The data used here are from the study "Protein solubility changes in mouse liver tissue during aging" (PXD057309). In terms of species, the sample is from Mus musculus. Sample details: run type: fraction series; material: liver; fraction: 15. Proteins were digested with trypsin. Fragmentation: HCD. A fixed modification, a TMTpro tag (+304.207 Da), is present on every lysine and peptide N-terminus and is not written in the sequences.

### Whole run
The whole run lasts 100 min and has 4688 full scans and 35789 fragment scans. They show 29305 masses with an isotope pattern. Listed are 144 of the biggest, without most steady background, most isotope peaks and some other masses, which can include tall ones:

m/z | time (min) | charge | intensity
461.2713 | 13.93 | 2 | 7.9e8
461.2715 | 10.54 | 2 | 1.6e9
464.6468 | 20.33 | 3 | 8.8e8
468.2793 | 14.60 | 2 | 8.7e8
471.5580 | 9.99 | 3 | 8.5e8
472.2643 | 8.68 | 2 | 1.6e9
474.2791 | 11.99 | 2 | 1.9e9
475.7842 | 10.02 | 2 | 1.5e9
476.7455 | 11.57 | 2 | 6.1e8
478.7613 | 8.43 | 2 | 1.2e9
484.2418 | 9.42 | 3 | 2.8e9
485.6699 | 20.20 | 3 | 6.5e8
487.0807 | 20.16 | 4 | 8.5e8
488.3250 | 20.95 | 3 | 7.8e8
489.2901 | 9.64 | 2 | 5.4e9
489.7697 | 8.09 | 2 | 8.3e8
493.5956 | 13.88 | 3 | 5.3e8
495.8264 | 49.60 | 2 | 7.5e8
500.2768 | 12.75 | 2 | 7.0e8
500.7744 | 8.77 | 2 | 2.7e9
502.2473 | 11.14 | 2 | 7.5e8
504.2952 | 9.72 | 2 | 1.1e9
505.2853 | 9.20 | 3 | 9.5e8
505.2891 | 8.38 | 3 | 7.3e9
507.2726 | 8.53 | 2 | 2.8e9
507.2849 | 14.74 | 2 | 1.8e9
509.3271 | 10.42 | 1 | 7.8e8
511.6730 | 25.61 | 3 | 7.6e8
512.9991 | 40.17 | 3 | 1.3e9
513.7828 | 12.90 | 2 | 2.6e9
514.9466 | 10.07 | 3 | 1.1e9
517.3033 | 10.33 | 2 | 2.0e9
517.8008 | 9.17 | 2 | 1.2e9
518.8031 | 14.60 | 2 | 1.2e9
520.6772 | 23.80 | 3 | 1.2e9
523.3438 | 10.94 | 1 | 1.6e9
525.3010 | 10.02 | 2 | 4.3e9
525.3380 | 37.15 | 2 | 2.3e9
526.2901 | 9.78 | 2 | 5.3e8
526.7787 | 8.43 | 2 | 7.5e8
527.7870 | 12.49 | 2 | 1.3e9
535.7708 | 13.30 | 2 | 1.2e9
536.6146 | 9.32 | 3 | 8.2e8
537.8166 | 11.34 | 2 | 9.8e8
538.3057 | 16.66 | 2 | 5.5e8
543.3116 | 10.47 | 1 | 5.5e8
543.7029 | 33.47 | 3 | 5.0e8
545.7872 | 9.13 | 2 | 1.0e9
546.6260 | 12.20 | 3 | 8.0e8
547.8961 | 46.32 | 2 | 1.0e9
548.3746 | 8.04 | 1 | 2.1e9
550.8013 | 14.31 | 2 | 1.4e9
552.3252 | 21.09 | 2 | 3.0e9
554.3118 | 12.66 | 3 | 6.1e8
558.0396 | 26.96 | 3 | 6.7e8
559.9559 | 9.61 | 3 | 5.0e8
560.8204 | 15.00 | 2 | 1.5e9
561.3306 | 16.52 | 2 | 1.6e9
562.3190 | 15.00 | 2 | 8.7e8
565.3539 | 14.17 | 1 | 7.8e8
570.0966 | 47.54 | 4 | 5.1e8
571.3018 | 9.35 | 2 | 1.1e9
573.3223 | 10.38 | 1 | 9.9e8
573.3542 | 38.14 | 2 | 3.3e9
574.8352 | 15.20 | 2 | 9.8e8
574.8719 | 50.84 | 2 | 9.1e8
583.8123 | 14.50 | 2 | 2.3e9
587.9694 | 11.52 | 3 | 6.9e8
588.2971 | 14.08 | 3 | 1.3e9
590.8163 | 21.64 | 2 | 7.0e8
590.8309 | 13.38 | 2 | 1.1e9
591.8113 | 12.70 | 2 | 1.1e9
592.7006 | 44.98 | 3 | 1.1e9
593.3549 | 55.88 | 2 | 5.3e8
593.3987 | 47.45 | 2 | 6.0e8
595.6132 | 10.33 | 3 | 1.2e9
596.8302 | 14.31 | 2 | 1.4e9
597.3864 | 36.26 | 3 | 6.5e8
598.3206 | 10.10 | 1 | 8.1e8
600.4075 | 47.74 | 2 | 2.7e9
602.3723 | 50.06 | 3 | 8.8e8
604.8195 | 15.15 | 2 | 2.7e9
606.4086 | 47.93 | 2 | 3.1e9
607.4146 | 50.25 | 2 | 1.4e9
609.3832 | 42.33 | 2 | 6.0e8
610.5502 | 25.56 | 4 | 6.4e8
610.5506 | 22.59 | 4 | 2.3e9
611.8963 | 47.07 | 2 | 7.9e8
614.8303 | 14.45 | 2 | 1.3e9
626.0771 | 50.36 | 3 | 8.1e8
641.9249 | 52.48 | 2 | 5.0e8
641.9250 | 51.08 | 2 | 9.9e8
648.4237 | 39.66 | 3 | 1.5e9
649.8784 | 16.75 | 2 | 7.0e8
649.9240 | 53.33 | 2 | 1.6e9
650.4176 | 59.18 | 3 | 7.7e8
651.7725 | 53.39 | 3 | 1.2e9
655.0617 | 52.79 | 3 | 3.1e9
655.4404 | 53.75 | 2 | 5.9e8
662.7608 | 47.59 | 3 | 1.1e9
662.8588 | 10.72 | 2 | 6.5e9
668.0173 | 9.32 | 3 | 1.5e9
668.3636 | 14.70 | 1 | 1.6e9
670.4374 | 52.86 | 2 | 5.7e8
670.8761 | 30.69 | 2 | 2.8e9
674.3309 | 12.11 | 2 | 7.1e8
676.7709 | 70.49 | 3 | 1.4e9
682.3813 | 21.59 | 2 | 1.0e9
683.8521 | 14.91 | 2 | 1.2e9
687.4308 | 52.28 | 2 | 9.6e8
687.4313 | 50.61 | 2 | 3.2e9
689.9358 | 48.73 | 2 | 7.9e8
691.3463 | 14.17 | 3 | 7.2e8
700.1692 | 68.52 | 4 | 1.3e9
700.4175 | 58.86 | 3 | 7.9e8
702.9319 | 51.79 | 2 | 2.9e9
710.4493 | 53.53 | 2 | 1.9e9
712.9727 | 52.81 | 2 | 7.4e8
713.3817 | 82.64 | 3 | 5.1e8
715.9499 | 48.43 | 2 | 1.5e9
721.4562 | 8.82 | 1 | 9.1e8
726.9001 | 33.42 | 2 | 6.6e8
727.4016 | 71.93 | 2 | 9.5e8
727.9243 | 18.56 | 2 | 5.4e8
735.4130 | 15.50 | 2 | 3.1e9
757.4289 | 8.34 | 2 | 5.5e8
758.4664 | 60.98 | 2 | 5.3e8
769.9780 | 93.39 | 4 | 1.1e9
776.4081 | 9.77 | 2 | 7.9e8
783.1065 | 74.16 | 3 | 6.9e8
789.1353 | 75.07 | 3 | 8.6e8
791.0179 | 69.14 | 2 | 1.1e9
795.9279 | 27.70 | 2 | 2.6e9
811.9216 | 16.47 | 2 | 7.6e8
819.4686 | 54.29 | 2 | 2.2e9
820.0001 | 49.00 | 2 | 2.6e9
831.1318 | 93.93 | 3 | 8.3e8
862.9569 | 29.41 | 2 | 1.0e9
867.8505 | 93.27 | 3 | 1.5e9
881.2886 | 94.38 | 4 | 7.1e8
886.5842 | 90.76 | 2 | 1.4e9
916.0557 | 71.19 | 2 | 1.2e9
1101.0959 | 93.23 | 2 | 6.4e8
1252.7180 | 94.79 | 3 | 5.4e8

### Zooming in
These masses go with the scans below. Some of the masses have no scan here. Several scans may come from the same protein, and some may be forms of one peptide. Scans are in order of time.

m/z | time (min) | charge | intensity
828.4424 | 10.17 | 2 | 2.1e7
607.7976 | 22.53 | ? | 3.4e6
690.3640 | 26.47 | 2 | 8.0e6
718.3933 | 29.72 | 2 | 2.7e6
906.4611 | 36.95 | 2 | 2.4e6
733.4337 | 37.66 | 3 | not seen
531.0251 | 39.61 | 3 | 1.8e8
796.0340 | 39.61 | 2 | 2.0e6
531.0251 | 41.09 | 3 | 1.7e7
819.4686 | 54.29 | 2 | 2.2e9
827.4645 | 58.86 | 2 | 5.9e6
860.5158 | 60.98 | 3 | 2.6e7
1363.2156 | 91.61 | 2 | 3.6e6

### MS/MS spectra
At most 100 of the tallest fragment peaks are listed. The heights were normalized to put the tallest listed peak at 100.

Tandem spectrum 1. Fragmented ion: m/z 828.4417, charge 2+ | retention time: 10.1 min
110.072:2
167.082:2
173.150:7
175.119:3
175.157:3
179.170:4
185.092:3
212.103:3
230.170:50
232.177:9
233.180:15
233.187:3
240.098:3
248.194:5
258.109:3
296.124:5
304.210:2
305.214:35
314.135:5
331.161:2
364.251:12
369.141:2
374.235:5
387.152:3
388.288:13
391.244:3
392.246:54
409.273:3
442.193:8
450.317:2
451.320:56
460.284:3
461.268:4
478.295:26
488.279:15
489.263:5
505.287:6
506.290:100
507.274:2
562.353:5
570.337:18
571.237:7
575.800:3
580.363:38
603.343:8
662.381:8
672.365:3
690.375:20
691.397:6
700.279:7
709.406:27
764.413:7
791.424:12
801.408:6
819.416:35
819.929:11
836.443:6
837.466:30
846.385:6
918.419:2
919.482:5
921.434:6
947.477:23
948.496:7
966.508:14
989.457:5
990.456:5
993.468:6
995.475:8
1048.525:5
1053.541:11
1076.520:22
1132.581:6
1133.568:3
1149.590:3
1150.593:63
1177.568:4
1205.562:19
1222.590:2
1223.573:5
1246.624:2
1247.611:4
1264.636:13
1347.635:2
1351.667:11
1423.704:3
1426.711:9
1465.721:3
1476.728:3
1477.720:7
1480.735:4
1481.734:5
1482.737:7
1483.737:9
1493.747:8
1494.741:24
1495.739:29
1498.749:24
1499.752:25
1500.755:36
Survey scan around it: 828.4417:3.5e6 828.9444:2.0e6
Annotation: int. PS-H2O at 167.082, int. PS at 185.092, int. NP at 212.103, int. EQ-H2O at 240.098, int. EQ at 258.109, int. PSE-H2O at 296.124, tag ion at 305.214, int. PSE at 314.135, a1 at 364.251, int. EQE-H2O at 369.141, int. EQE at 387.152, b1 at 392.246, int. PSEQ at 442.193, y1 at 451.320, a2 at 478.295, b2-H2O at 488.279, b2-NH3 at 489.263, b2 at 506.290, y2-H2O at 562.353, int. PSEQE at 571.237, y7^2+ at 575.800, y2 at 580.363, b3 at 603.343, a4 at 662.381, b4-H2O at 672.365, b4 at 690.375, y3-H2O at 691.397, int. PSEQEE at 700.279, y3 at 709.406, a5 at 791.424, b5-H2O at 801.408, b5 at 819.416, precursor-NH3^2+ at 819.929, y4 at 837.466, a6 at 919.482, b6 at 947.477, y5-H2O at 948.496, y5 at 966.508, a7 at 1048.525, y6 at 1053.541, b7 at 1076.520, y7-H2O at 1132.581, y7-NH3 at 1133.568, y7 at 1150.593, a8 at 1177.568, b8 at 1205.562, y8-H2O at 1246.624, y8-NH3 at 1247.611, y8 at 1264.636
Leading candidate: SNPSEQEEK (confident, 99%)

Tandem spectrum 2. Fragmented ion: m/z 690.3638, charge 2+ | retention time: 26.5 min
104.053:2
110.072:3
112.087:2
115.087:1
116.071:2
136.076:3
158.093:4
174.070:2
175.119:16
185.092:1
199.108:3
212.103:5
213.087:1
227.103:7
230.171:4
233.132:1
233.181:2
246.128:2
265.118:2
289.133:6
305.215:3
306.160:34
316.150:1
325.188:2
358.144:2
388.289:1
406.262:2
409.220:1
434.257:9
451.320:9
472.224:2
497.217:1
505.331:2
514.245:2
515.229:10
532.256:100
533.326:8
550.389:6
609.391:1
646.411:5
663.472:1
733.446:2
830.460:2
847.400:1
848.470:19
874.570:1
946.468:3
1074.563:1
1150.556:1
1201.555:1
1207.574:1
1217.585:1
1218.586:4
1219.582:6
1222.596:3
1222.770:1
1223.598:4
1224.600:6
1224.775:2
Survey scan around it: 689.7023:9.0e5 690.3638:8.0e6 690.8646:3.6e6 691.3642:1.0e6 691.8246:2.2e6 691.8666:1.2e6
Annotation: M immonium at 104.053, R-NH3 immonium at 112.087, y1-NH3 at 158.093, y1 at 175.119, int. DP-CO at 185.092, int. PE-CO at 199.108, int. DP at 213.087, int. PE at 227.103, y2-NH3 at 289.133, tag ion at 305.215, y2 at 306.160, int. LSD at 316.150, int. PEM at 358.144, a1 at 406.262, b1 at 434.257, a2 at 505.331, y4-H2O at 514.245, y4-NH3 at 515.229, y4 at 532.256, b2 at 533.326, b3 at 646.411, b4 at 733.446, b5-H2O at 830.460, y7 at 847.400, b5 at 848.470, y8 at 946.468, b7 at 1074.563
Leading candidate: EVLSDPEMR (confident, 99%)

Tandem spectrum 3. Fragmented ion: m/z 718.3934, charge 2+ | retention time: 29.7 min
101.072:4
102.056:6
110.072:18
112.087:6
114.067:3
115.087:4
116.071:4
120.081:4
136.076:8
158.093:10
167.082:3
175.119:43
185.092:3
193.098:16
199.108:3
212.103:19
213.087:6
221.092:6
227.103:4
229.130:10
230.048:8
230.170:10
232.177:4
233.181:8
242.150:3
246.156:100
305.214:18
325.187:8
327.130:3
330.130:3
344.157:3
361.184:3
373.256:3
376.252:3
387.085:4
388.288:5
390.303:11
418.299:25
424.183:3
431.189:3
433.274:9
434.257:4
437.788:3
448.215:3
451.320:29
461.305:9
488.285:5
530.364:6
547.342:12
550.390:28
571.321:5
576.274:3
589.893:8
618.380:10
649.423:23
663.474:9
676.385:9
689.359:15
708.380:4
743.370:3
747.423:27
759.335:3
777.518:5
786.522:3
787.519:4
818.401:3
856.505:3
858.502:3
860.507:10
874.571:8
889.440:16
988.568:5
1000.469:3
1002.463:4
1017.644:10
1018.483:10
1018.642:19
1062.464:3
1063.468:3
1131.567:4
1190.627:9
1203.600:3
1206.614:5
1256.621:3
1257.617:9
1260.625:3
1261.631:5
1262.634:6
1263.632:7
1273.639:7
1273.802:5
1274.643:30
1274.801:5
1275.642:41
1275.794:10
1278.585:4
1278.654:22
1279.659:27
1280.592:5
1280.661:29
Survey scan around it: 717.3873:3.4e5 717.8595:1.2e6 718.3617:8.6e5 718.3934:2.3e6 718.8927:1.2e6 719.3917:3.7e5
Annotation: Q immonium at 101.072, E immonium at 102.056, R-NH3 immonium at 112.087, y1-NH3 at 158.093, y1 at 175.119, y2-NH3 at 229.130, y2 at 246.156, tag ion at 305.214, int. EAE at 330.130, y3-NH3 at 344.157, y3 at 361.184, a1 at 390.303, b1 at 418.299, y4-NH3 at 431.189, y4 at 448.215, b2 at 547.342, y5 at 576.274, b3 at 618.380, y6 at 689.359, b4 at 747.423, y7 at 818.401, b5 at 860.507, y8 at 889.440, b6 at 988.568, y9-H2O at 1000.469, y9 at 1018.483, b8 at 1190.627
Leading candidate: LEAELQSDAR (confident, 99%)

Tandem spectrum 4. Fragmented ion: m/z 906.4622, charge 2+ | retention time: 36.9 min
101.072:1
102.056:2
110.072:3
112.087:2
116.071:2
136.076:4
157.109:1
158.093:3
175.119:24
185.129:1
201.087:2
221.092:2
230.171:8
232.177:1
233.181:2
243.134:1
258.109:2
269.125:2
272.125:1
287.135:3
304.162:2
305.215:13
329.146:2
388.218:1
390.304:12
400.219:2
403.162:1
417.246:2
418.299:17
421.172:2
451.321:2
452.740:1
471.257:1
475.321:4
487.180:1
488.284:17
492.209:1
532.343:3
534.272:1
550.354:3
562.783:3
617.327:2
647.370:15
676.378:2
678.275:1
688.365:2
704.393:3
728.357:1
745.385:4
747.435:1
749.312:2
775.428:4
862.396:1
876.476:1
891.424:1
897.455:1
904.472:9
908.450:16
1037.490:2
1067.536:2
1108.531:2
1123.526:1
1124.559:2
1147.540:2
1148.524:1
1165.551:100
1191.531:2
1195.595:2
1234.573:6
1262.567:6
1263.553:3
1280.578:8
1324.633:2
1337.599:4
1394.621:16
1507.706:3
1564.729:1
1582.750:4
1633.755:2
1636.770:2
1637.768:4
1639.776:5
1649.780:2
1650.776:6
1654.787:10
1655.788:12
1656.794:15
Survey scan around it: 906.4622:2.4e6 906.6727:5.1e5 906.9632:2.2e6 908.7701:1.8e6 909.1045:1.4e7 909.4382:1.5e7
Annotation: E immonium at 102.056, R-NH3 immonium at 112.087, Y immonium at 136.076, y1-H2O at 157.109, y1-NH3 at 158.093, y1 at 175.119, int. AL at 185.129, int. AE at 201.087, int. YG at 221.092, int. LE at 243.134, int. GAE at 258.109, int. AEA at 272.125, y2-NH3 at 287.135, y2 at 304.162, tag ion at 305.215, int. GAEA at 329.146, a1 at 390.304, y3-NH3 at 400.219, y3 at 417.246, b1 at 418.299, int. GAEY at 421.172, y4-NH3 at 471.257, b2 at 475.321, y4 at 488.284, b3 at 532.343, y5 at 617.327, b4 at 647.370, y6 at 688.365, b5 at 704.393, y7-NH3 at 728.357, y7 at 745.385, a6 at 747.435, b6 at 775.428, a7 at 876.476, y8-NH3 at 891.424, precursor-H2O^2+ at 897.455, b7 at 904.472, y8 at 908.450, y9 at 1037.490, b8 at 1067.536, y10 at 1108.531, b9 at 1124.559, y11-H2O at 1147.540, y11-NH3 at 1148.524, y11 at 1165.551, b10 at 1195.595, y12-H2O at 1262.567, y12-NH3 at 1263.553, y12 at 1280.578, b11 at 1324.633, y13 at 1337.599, y14 at 1394.621
Leading candidate: IGGDGAEYGAEALER (confident, 99%)

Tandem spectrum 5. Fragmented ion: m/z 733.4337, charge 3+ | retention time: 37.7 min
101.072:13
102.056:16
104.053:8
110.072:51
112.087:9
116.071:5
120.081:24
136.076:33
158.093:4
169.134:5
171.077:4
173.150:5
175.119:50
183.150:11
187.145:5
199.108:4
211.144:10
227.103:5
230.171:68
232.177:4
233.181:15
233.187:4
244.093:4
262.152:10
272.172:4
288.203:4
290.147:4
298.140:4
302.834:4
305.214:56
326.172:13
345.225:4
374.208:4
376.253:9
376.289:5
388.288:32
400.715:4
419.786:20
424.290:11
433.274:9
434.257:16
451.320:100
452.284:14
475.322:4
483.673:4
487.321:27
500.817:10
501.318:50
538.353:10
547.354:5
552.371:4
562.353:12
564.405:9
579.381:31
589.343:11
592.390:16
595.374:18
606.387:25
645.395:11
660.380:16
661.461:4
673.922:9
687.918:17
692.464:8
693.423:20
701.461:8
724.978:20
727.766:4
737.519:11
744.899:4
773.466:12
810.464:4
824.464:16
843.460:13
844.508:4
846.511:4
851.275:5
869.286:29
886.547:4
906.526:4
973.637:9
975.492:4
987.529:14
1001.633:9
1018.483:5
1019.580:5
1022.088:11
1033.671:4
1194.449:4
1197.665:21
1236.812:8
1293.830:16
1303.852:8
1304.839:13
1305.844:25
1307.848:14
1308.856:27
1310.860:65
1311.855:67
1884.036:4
Annotation: Q immonium at 101.072, M immonium at 104.053, Y immonium at 136.076, tag ion at 305.214, int. YPL at 374.208, b2^2+ at 419.786, y1 at 451.320, b3^2+ at 501.318, y2-NH3 at 562.353, y2 at 579.381, b5^2+ at 606.387, b6^2+ at 687.918, y3 at 693.423, precursor-NH3^3+ at 727.766, b1 at 737.519, b8^2+ at 810.464, y4 at 824.464, a3 at 973.637, y5 at 987.529, b3 at 1001.633, y7 at 1197.665
Leading candidate: KTYPLYMNQK (confident, 99%)

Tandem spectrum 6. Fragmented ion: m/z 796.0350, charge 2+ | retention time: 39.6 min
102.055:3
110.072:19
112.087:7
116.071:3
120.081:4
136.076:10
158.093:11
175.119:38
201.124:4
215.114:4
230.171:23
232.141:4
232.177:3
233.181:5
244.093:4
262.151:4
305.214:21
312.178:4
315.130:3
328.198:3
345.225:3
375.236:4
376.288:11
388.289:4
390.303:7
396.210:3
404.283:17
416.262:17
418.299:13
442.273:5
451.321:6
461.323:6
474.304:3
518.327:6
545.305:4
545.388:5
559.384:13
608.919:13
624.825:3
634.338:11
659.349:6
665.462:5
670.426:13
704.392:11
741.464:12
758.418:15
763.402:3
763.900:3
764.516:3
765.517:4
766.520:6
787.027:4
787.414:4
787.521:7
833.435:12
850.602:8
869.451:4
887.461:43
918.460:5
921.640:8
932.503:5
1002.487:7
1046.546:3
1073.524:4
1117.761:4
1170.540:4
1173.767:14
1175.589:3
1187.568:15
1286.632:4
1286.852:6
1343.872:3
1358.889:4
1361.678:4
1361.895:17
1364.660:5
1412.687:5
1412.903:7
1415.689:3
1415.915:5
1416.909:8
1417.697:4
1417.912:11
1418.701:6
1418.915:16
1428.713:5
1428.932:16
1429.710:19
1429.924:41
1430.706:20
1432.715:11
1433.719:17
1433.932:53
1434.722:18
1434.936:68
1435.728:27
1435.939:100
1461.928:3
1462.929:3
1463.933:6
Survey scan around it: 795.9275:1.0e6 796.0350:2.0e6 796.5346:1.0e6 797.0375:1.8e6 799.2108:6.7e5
Annotation: R-NH3 immonium at 112.087, y1-NH3 at 158.093, y1 at 175.119, y2 at 262.151, tag ion at 305.214, y3 at 375.236, a1 at 390.303, b1 at 418.299, y4 at 474.304, b5^2+ at 559.384, b6^2+ at 608.919, b7^2+ at 665.462, y6 at 670.426, y7 at 741.464, precursor-H2O^2+ at 787.027, precursor-NH3^2+ at 787.521, b2 at 850.602, b3 at 921.640, b5 at 1117.761, y8 at 1173.767
Leading candidate: IKAPVVLSR (confident, 99%)
Probably mixed in: VNADEVGGEALGR (2+), giving y2 at 232.141, y3 at 345.225, y4 at 416.262, b2 at 518.327, y5 at 545.305, y7 at 659.349, b4 at 704.392, y8 at 758.418, b5 at 833.435, y9 at 887.461, b6 at 932.503, y10 at 1002.487, b8 at 1046.546, y11 at 1073.524, b9 at 1175.589, y12 at 1187.568

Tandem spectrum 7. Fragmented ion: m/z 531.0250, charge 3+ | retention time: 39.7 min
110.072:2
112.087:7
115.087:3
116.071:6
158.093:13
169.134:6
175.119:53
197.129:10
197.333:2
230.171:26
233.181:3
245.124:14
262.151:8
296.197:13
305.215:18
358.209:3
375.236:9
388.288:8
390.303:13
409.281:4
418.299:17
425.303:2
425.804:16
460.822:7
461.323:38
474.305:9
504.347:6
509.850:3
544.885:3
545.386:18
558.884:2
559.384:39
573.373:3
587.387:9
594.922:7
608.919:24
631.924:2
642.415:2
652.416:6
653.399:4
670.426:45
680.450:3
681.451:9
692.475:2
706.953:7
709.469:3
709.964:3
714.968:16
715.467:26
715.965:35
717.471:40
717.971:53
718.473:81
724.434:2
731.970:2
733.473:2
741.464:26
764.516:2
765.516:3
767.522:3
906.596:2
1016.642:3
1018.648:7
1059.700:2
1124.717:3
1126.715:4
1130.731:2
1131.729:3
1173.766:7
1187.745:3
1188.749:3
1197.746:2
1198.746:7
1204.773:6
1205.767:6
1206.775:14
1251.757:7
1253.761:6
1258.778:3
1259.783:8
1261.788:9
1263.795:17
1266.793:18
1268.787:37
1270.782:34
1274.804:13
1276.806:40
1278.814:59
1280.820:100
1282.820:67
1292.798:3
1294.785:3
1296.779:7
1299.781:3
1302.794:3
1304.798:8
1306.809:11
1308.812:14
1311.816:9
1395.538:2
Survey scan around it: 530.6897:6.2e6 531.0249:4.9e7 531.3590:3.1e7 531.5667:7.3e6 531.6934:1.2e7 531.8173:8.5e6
The same neutral mass as scan 6, at another charge and at about the same time. Recurring here: scan 6's b6^2+, y1, y2, y3, y4, y6, y7 and y8.
Annotation: R-NH3 immonium at 112.087, y1-NH3 at 158.093, y1 at 175.119, y2-NH3 at 245.124, y2 at 262.151, int. PVV at 296.197, tag ion at 305.215, y3-NH3 at 358.209, y3 at 375.236, a1 at 390.303, int. PVVL at 409.281, b1 at 418.299, b2^2+ at 425.804, b3^2+ at 461.323, y4 at 474.305, b4^2+ at 509.850, b5^2+ at 559.384, y5 at 573.373, y8^2+ at 587.387, b6^2+ at 608.919, y6-H2O at 652.416, y6-NH3 at 653.399, y6 at 670.426, y7-NH3 at 724.434, y7 at 741.464, y8 at 1173.766
Leading candidate: IKAPVVLSR (confident, 99%)

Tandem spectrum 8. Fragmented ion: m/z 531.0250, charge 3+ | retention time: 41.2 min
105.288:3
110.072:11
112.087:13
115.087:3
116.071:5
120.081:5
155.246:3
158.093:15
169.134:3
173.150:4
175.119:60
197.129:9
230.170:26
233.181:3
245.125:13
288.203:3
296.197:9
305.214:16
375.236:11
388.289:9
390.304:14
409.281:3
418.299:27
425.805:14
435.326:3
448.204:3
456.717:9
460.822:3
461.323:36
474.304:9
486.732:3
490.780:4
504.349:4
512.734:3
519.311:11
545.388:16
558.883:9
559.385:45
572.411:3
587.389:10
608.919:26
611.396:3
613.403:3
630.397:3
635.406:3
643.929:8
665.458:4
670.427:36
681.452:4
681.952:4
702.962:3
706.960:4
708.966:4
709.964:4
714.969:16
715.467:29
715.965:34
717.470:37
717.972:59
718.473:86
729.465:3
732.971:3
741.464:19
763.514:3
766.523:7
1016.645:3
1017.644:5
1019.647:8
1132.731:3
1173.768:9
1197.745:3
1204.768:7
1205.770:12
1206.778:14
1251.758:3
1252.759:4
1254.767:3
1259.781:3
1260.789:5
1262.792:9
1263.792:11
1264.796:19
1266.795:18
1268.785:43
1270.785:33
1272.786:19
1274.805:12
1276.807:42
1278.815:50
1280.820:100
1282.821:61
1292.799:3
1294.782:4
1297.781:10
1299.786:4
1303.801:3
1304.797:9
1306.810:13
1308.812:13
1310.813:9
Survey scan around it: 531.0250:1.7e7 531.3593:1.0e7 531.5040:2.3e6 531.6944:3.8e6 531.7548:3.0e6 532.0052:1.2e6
Same precursor as scan 7. Recurring here: scan 7's b6^2+, y1, y3, y4, y6, y7, y8 and y8^2+.
Annotation: R-NH3 immonium at 112.087, y1-NH3 at 158.093, y1 at 175.119, y2-NH3 at 245.125, int. PVV at 296.197, tag ion at 305.214, y3 at 375.236, a1 at 390.304, int. PVVL at 409.281, b1 at 418.299, b2^2+ at 425.805, b3^2+ at 461.323, y4 at 474.304, b5^2+ at 559.385, y8^2+ at 587.389, b6^2+ at 608.919, b7^2+ at 665.458, y6 at 670.427, y7 at 741.464, y8 at 1173.768
Leading candidate: IKAPVVLSR (confident, 99%)

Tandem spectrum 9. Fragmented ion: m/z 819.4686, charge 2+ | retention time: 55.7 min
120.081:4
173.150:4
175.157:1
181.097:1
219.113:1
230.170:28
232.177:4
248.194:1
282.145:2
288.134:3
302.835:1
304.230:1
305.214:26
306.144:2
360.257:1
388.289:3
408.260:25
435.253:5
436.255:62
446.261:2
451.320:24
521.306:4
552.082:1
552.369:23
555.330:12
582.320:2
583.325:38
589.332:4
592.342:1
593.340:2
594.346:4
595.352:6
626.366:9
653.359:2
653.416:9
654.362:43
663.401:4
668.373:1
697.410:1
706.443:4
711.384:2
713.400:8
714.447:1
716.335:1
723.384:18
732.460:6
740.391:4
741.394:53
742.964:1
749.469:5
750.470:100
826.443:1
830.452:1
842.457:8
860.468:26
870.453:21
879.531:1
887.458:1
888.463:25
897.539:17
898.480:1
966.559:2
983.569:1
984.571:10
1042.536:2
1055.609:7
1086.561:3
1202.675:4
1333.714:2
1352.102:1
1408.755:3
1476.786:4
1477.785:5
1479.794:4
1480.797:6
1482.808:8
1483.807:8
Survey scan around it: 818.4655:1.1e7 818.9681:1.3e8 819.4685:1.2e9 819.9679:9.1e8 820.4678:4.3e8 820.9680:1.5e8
Annotation: F immonium at 120.081, int. FA at 219.113, int. FAS-H2O at 288.134, tag ion at 305.214, int. FAS at 306.144, a1 at 408.260, b1 at 436.255, y1 at 451.320, y2 at 552.369, a2 at 555.330, b2 at 583.325, a3 at 626.366, y3 at 653.416, b3 at 654.362, a4 at 713.400, b4-H2O at 723.384, y4-H2O at 732.460, b4 at 741.394, y4 at 750.470, a5 at 860.468, b5-H2O at 870.453, y5-H2O at 879.531, b5 at 888.463, y5 at 897.539, y6-H2O at 966.559, y6 at 984.571, y7 at 1055.609, b7 at 1086.561, y8 at 1202.675
Leading candidate: MFASFPTTK (confident, 99%)

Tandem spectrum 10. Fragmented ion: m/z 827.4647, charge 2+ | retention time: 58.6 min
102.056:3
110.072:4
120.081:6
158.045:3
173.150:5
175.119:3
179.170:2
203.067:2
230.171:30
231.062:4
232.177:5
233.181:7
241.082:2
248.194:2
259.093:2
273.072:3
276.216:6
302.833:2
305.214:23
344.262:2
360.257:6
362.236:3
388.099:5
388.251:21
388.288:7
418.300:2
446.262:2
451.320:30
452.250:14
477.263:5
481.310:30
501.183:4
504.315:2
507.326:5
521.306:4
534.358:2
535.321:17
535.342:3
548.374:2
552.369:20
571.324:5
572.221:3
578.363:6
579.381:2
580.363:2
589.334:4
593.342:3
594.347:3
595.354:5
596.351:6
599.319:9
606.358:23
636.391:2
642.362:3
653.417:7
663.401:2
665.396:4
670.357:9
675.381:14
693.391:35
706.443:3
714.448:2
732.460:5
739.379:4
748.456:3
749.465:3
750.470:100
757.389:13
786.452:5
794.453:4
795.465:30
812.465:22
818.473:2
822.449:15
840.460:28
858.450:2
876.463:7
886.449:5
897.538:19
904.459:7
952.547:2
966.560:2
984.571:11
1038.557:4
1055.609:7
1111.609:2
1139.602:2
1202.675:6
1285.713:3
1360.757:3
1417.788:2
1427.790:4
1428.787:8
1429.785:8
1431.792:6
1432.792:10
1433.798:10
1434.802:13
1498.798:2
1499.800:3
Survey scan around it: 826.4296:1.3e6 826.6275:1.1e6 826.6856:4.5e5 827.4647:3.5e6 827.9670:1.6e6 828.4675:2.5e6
Relative to scan 9, the neutral mass is about 15.99 Da heavier. The peaks in common include that scan's y1, y2, y3, y4, y5, y6, y7 and y8. Shifted by that mass: scan 9's b1 to 452.250, b2 to 599.319, b3 to 670.357, b4 to 757.389, b5 to 904.459.
Annotation: F immonium at 120.081, tag ion at 305.214, y1 at 451.320, b1 at 452.250, y2-H2O at 534.358, b2-CH4SO at 535.321, y2-NH3 at 535.342, y2 at 552.369, a2 at 571.324, b2 at 599.319, b3-CH4SO at 606.358, y3-NH3 at 636.391, a3 at 642.362, y3 at 653.417, b3 at 670.357, b4-CH4SO at 693.391, y4-H2O at 732.460, b4-H2O at 739.379, y4 at 750.470, b4 at 757.389, precursor-CH4SO^2+ at 795.465, b5-CH4SO at 840.460, a5 at 876.463, b5-H2O at 886.449, y5 at 897.538, b5 at 904.459, y6-H2O at 966.560, y6 at 984.571, b7-CH4SO at 1038.557, y7 at 1055.609, b8-CH4SO at 1139.602, y8 at 1202.675
Leading candidate: M(+15.99)FASFPTTK (confident, 99%)

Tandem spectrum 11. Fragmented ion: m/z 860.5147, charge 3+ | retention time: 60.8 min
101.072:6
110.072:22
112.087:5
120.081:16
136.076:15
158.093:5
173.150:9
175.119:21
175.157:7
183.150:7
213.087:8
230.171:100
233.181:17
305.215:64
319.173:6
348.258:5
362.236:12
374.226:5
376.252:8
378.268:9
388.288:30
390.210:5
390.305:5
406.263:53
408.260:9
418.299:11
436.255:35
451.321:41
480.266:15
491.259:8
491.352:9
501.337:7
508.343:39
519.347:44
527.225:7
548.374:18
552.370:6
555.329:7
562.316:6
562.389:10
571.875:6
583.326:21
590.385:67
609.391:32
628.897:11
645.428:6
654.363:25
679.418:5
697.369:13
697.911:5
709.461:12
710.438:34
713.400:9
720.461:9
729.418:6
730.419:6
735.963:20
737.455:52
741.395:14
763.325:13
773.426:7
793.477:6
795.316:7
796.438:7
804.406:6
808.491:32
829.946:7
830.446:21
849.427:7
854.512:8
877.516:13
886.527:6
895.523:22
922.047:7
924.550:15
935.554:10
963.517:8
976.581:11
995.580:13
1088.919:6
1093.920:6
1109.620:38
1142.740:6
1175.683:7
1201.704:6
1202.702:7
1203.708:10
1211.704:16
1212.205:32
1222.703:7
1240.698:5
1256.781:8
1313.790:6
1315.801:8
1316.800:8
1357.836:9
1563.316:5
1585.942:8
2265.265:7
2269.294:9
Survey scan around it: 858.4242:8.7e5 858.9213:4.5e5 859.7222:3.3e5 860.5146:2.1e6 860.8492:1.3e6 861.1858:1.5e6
Annotation: F immonium at 120.081, tag ion at 305.215, a1 at 378.268, b1 at 406.263, y1 at 451.321, a2 at 491.352, b2-H2O at 501.337, y2 at 508.343, b2 at 519.347, a3 at 562.389, y5^2+ at 571.875, b3 at 590.385, y3 at 609.391, y6^2+ at 628.897, y7^2+ at 679.418, a4 at 709.461, y4 at 710.438, y8^2+ at 735.963, b4 at 737.455, y9^2+ at 793.477, b5 at 808.491, precursor-H2O^3+ at 854.512, b6-H2O at 877.516, y11^2+ at 886.527, b6 at 895.523, y12^2+ at 922.047, b12^2+ at 935.554, b7-H2O at 976.581, y13^2+ at 995.580, b8 at 1109.620, y5 at 1142.740, b9 at 1222.703, y6 at 1256.781, y7 at 1357.836, y9 at 1585.942
Leading candidate: TLAFASVDLTNKTTGK (confident, 99%)

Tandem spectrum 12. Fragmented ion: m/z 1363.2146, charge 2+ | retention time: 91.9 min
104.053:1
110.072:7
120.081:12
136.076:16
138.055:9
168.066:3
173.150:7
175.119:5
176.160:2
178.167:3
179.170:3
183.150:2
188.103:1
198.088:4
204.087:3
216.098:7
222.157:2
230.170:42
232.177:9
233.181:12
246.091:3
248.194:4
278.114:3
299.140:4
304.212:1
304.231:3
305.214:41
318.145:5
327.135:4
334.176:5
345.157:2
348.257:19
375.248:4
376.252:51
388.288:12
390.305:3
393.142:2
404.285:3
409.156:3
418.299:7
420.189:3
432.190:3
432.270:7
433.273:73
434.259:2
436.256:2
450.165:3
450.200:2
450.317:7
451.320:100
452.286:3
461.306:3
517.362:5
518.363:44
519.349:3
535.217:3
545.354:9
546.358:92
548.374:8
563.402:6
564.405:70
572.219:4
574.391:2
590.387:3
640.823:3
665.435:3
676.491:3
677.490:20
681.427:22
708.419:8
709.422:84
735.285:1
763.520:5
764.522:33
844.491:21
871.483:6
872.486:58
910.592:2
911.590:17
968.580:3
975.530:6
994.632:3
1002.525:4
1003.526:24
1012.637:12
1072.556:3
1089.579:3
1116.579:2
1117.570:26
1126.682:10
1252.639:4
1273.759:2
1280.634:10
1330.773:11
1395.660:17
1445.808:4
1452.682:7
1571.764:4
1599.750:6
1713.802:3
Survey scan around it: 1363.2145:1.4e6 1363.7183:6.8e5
Annotation: M immonium at 104.053, F immonium at 120.081, Y immonium at 136.076, int. NT-CO at 188.103, int. NT-H2O at 198.088, int. NT at 216.098, int. MN at 246.091, int. NY at 278.114, int. YY-CO at 299.140, tag ion at 305.214, int. YY at 327.135, int. GIY at 334.176, a1 at 348.257, b1 at 376.252, int. NYD at 393.142, int. YMN at 409.156, int. GFNT at 420.189, b2 at 433.273, int. NYDG at 450.165, int. NTFS at 450.200, y1 at 451.320, a3 at 518.363, b3 at 546.358, y2 at 564.405, int. YYMN at 572.219, y3 at 677.490, a4 at 681.427, b4 at 709.422, y4 at 764.522, a5 at 844.491, b5 at 872.486, y5 at 911.590, a6 at 975.530, y6-H2O at 994.632, b6 at 1003.526, y6 at 1012.637, a7 at 1089.579, b7 at 1117.570, y7 at 1126.682, a8 at 1252.639, y8 at 1273.759, b8 at 1280.634, y9 at 1330.773, b9 at 1395.660, y10 at 1445.808, b10 at 1452.682, a11 at 1571.764, b11 at 1599.750, b12 at 1713.802
Leading candidate: AGIYYMNYDGFNTFSILK (confident, 99%)

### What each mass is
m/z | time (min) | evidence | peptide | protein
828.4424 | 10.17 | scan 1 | SNPSEQEEK | Dnajc3
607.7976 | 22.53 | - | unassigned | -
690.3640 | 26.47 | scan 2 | EVLSDPEMR | Dnajc3
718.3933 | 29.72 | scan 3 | LEAELQSDAR | Nmi
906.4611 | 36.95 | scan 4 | IGGDGAEYGAEALER | a variant or close relative of Hba
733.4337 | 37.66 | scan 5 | KTYPLYMNQK | Nmi
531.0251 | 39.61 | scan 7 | IKAPVVLSR | Uroc1
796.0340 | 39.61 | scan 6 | IKAPVVLSR | Uroc1
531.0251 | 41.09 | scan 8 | IKAPVVLSR | Uroc1
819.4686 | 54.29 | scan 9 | MFASFPTTK | Hba (or a close relative)
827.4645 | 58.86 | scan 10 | M(+15.99)FASFPTTK | Hba (or a close relative)
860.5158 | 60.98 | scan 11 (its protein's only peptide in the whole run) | TLAFASVDLTNKTTGK | Acot13 (rests on one peptide)
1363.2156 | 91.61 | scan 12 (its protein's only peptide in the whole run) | AGIYYMNYDGFNTFSILK | Mup3 (rests on one peptide)

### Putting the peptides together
- Scans 1 and 2: 2 peptides of DnaJ homolog subfamily C member 3 (Dnajc3, Q91YW3). These scans cover residues 134-142 and 447-455 of its 504 residues.
- Scans 3 and 5: 2 peptides of N-myc-interactor (Nmi, O35309). These scans cover residues 48-57 and 221-230 of its 314 residues.
- Scans 4, 9 and 10: 2 peptides of Hemoglobin subunit alpha (Hba, P01942) or of its close relatives.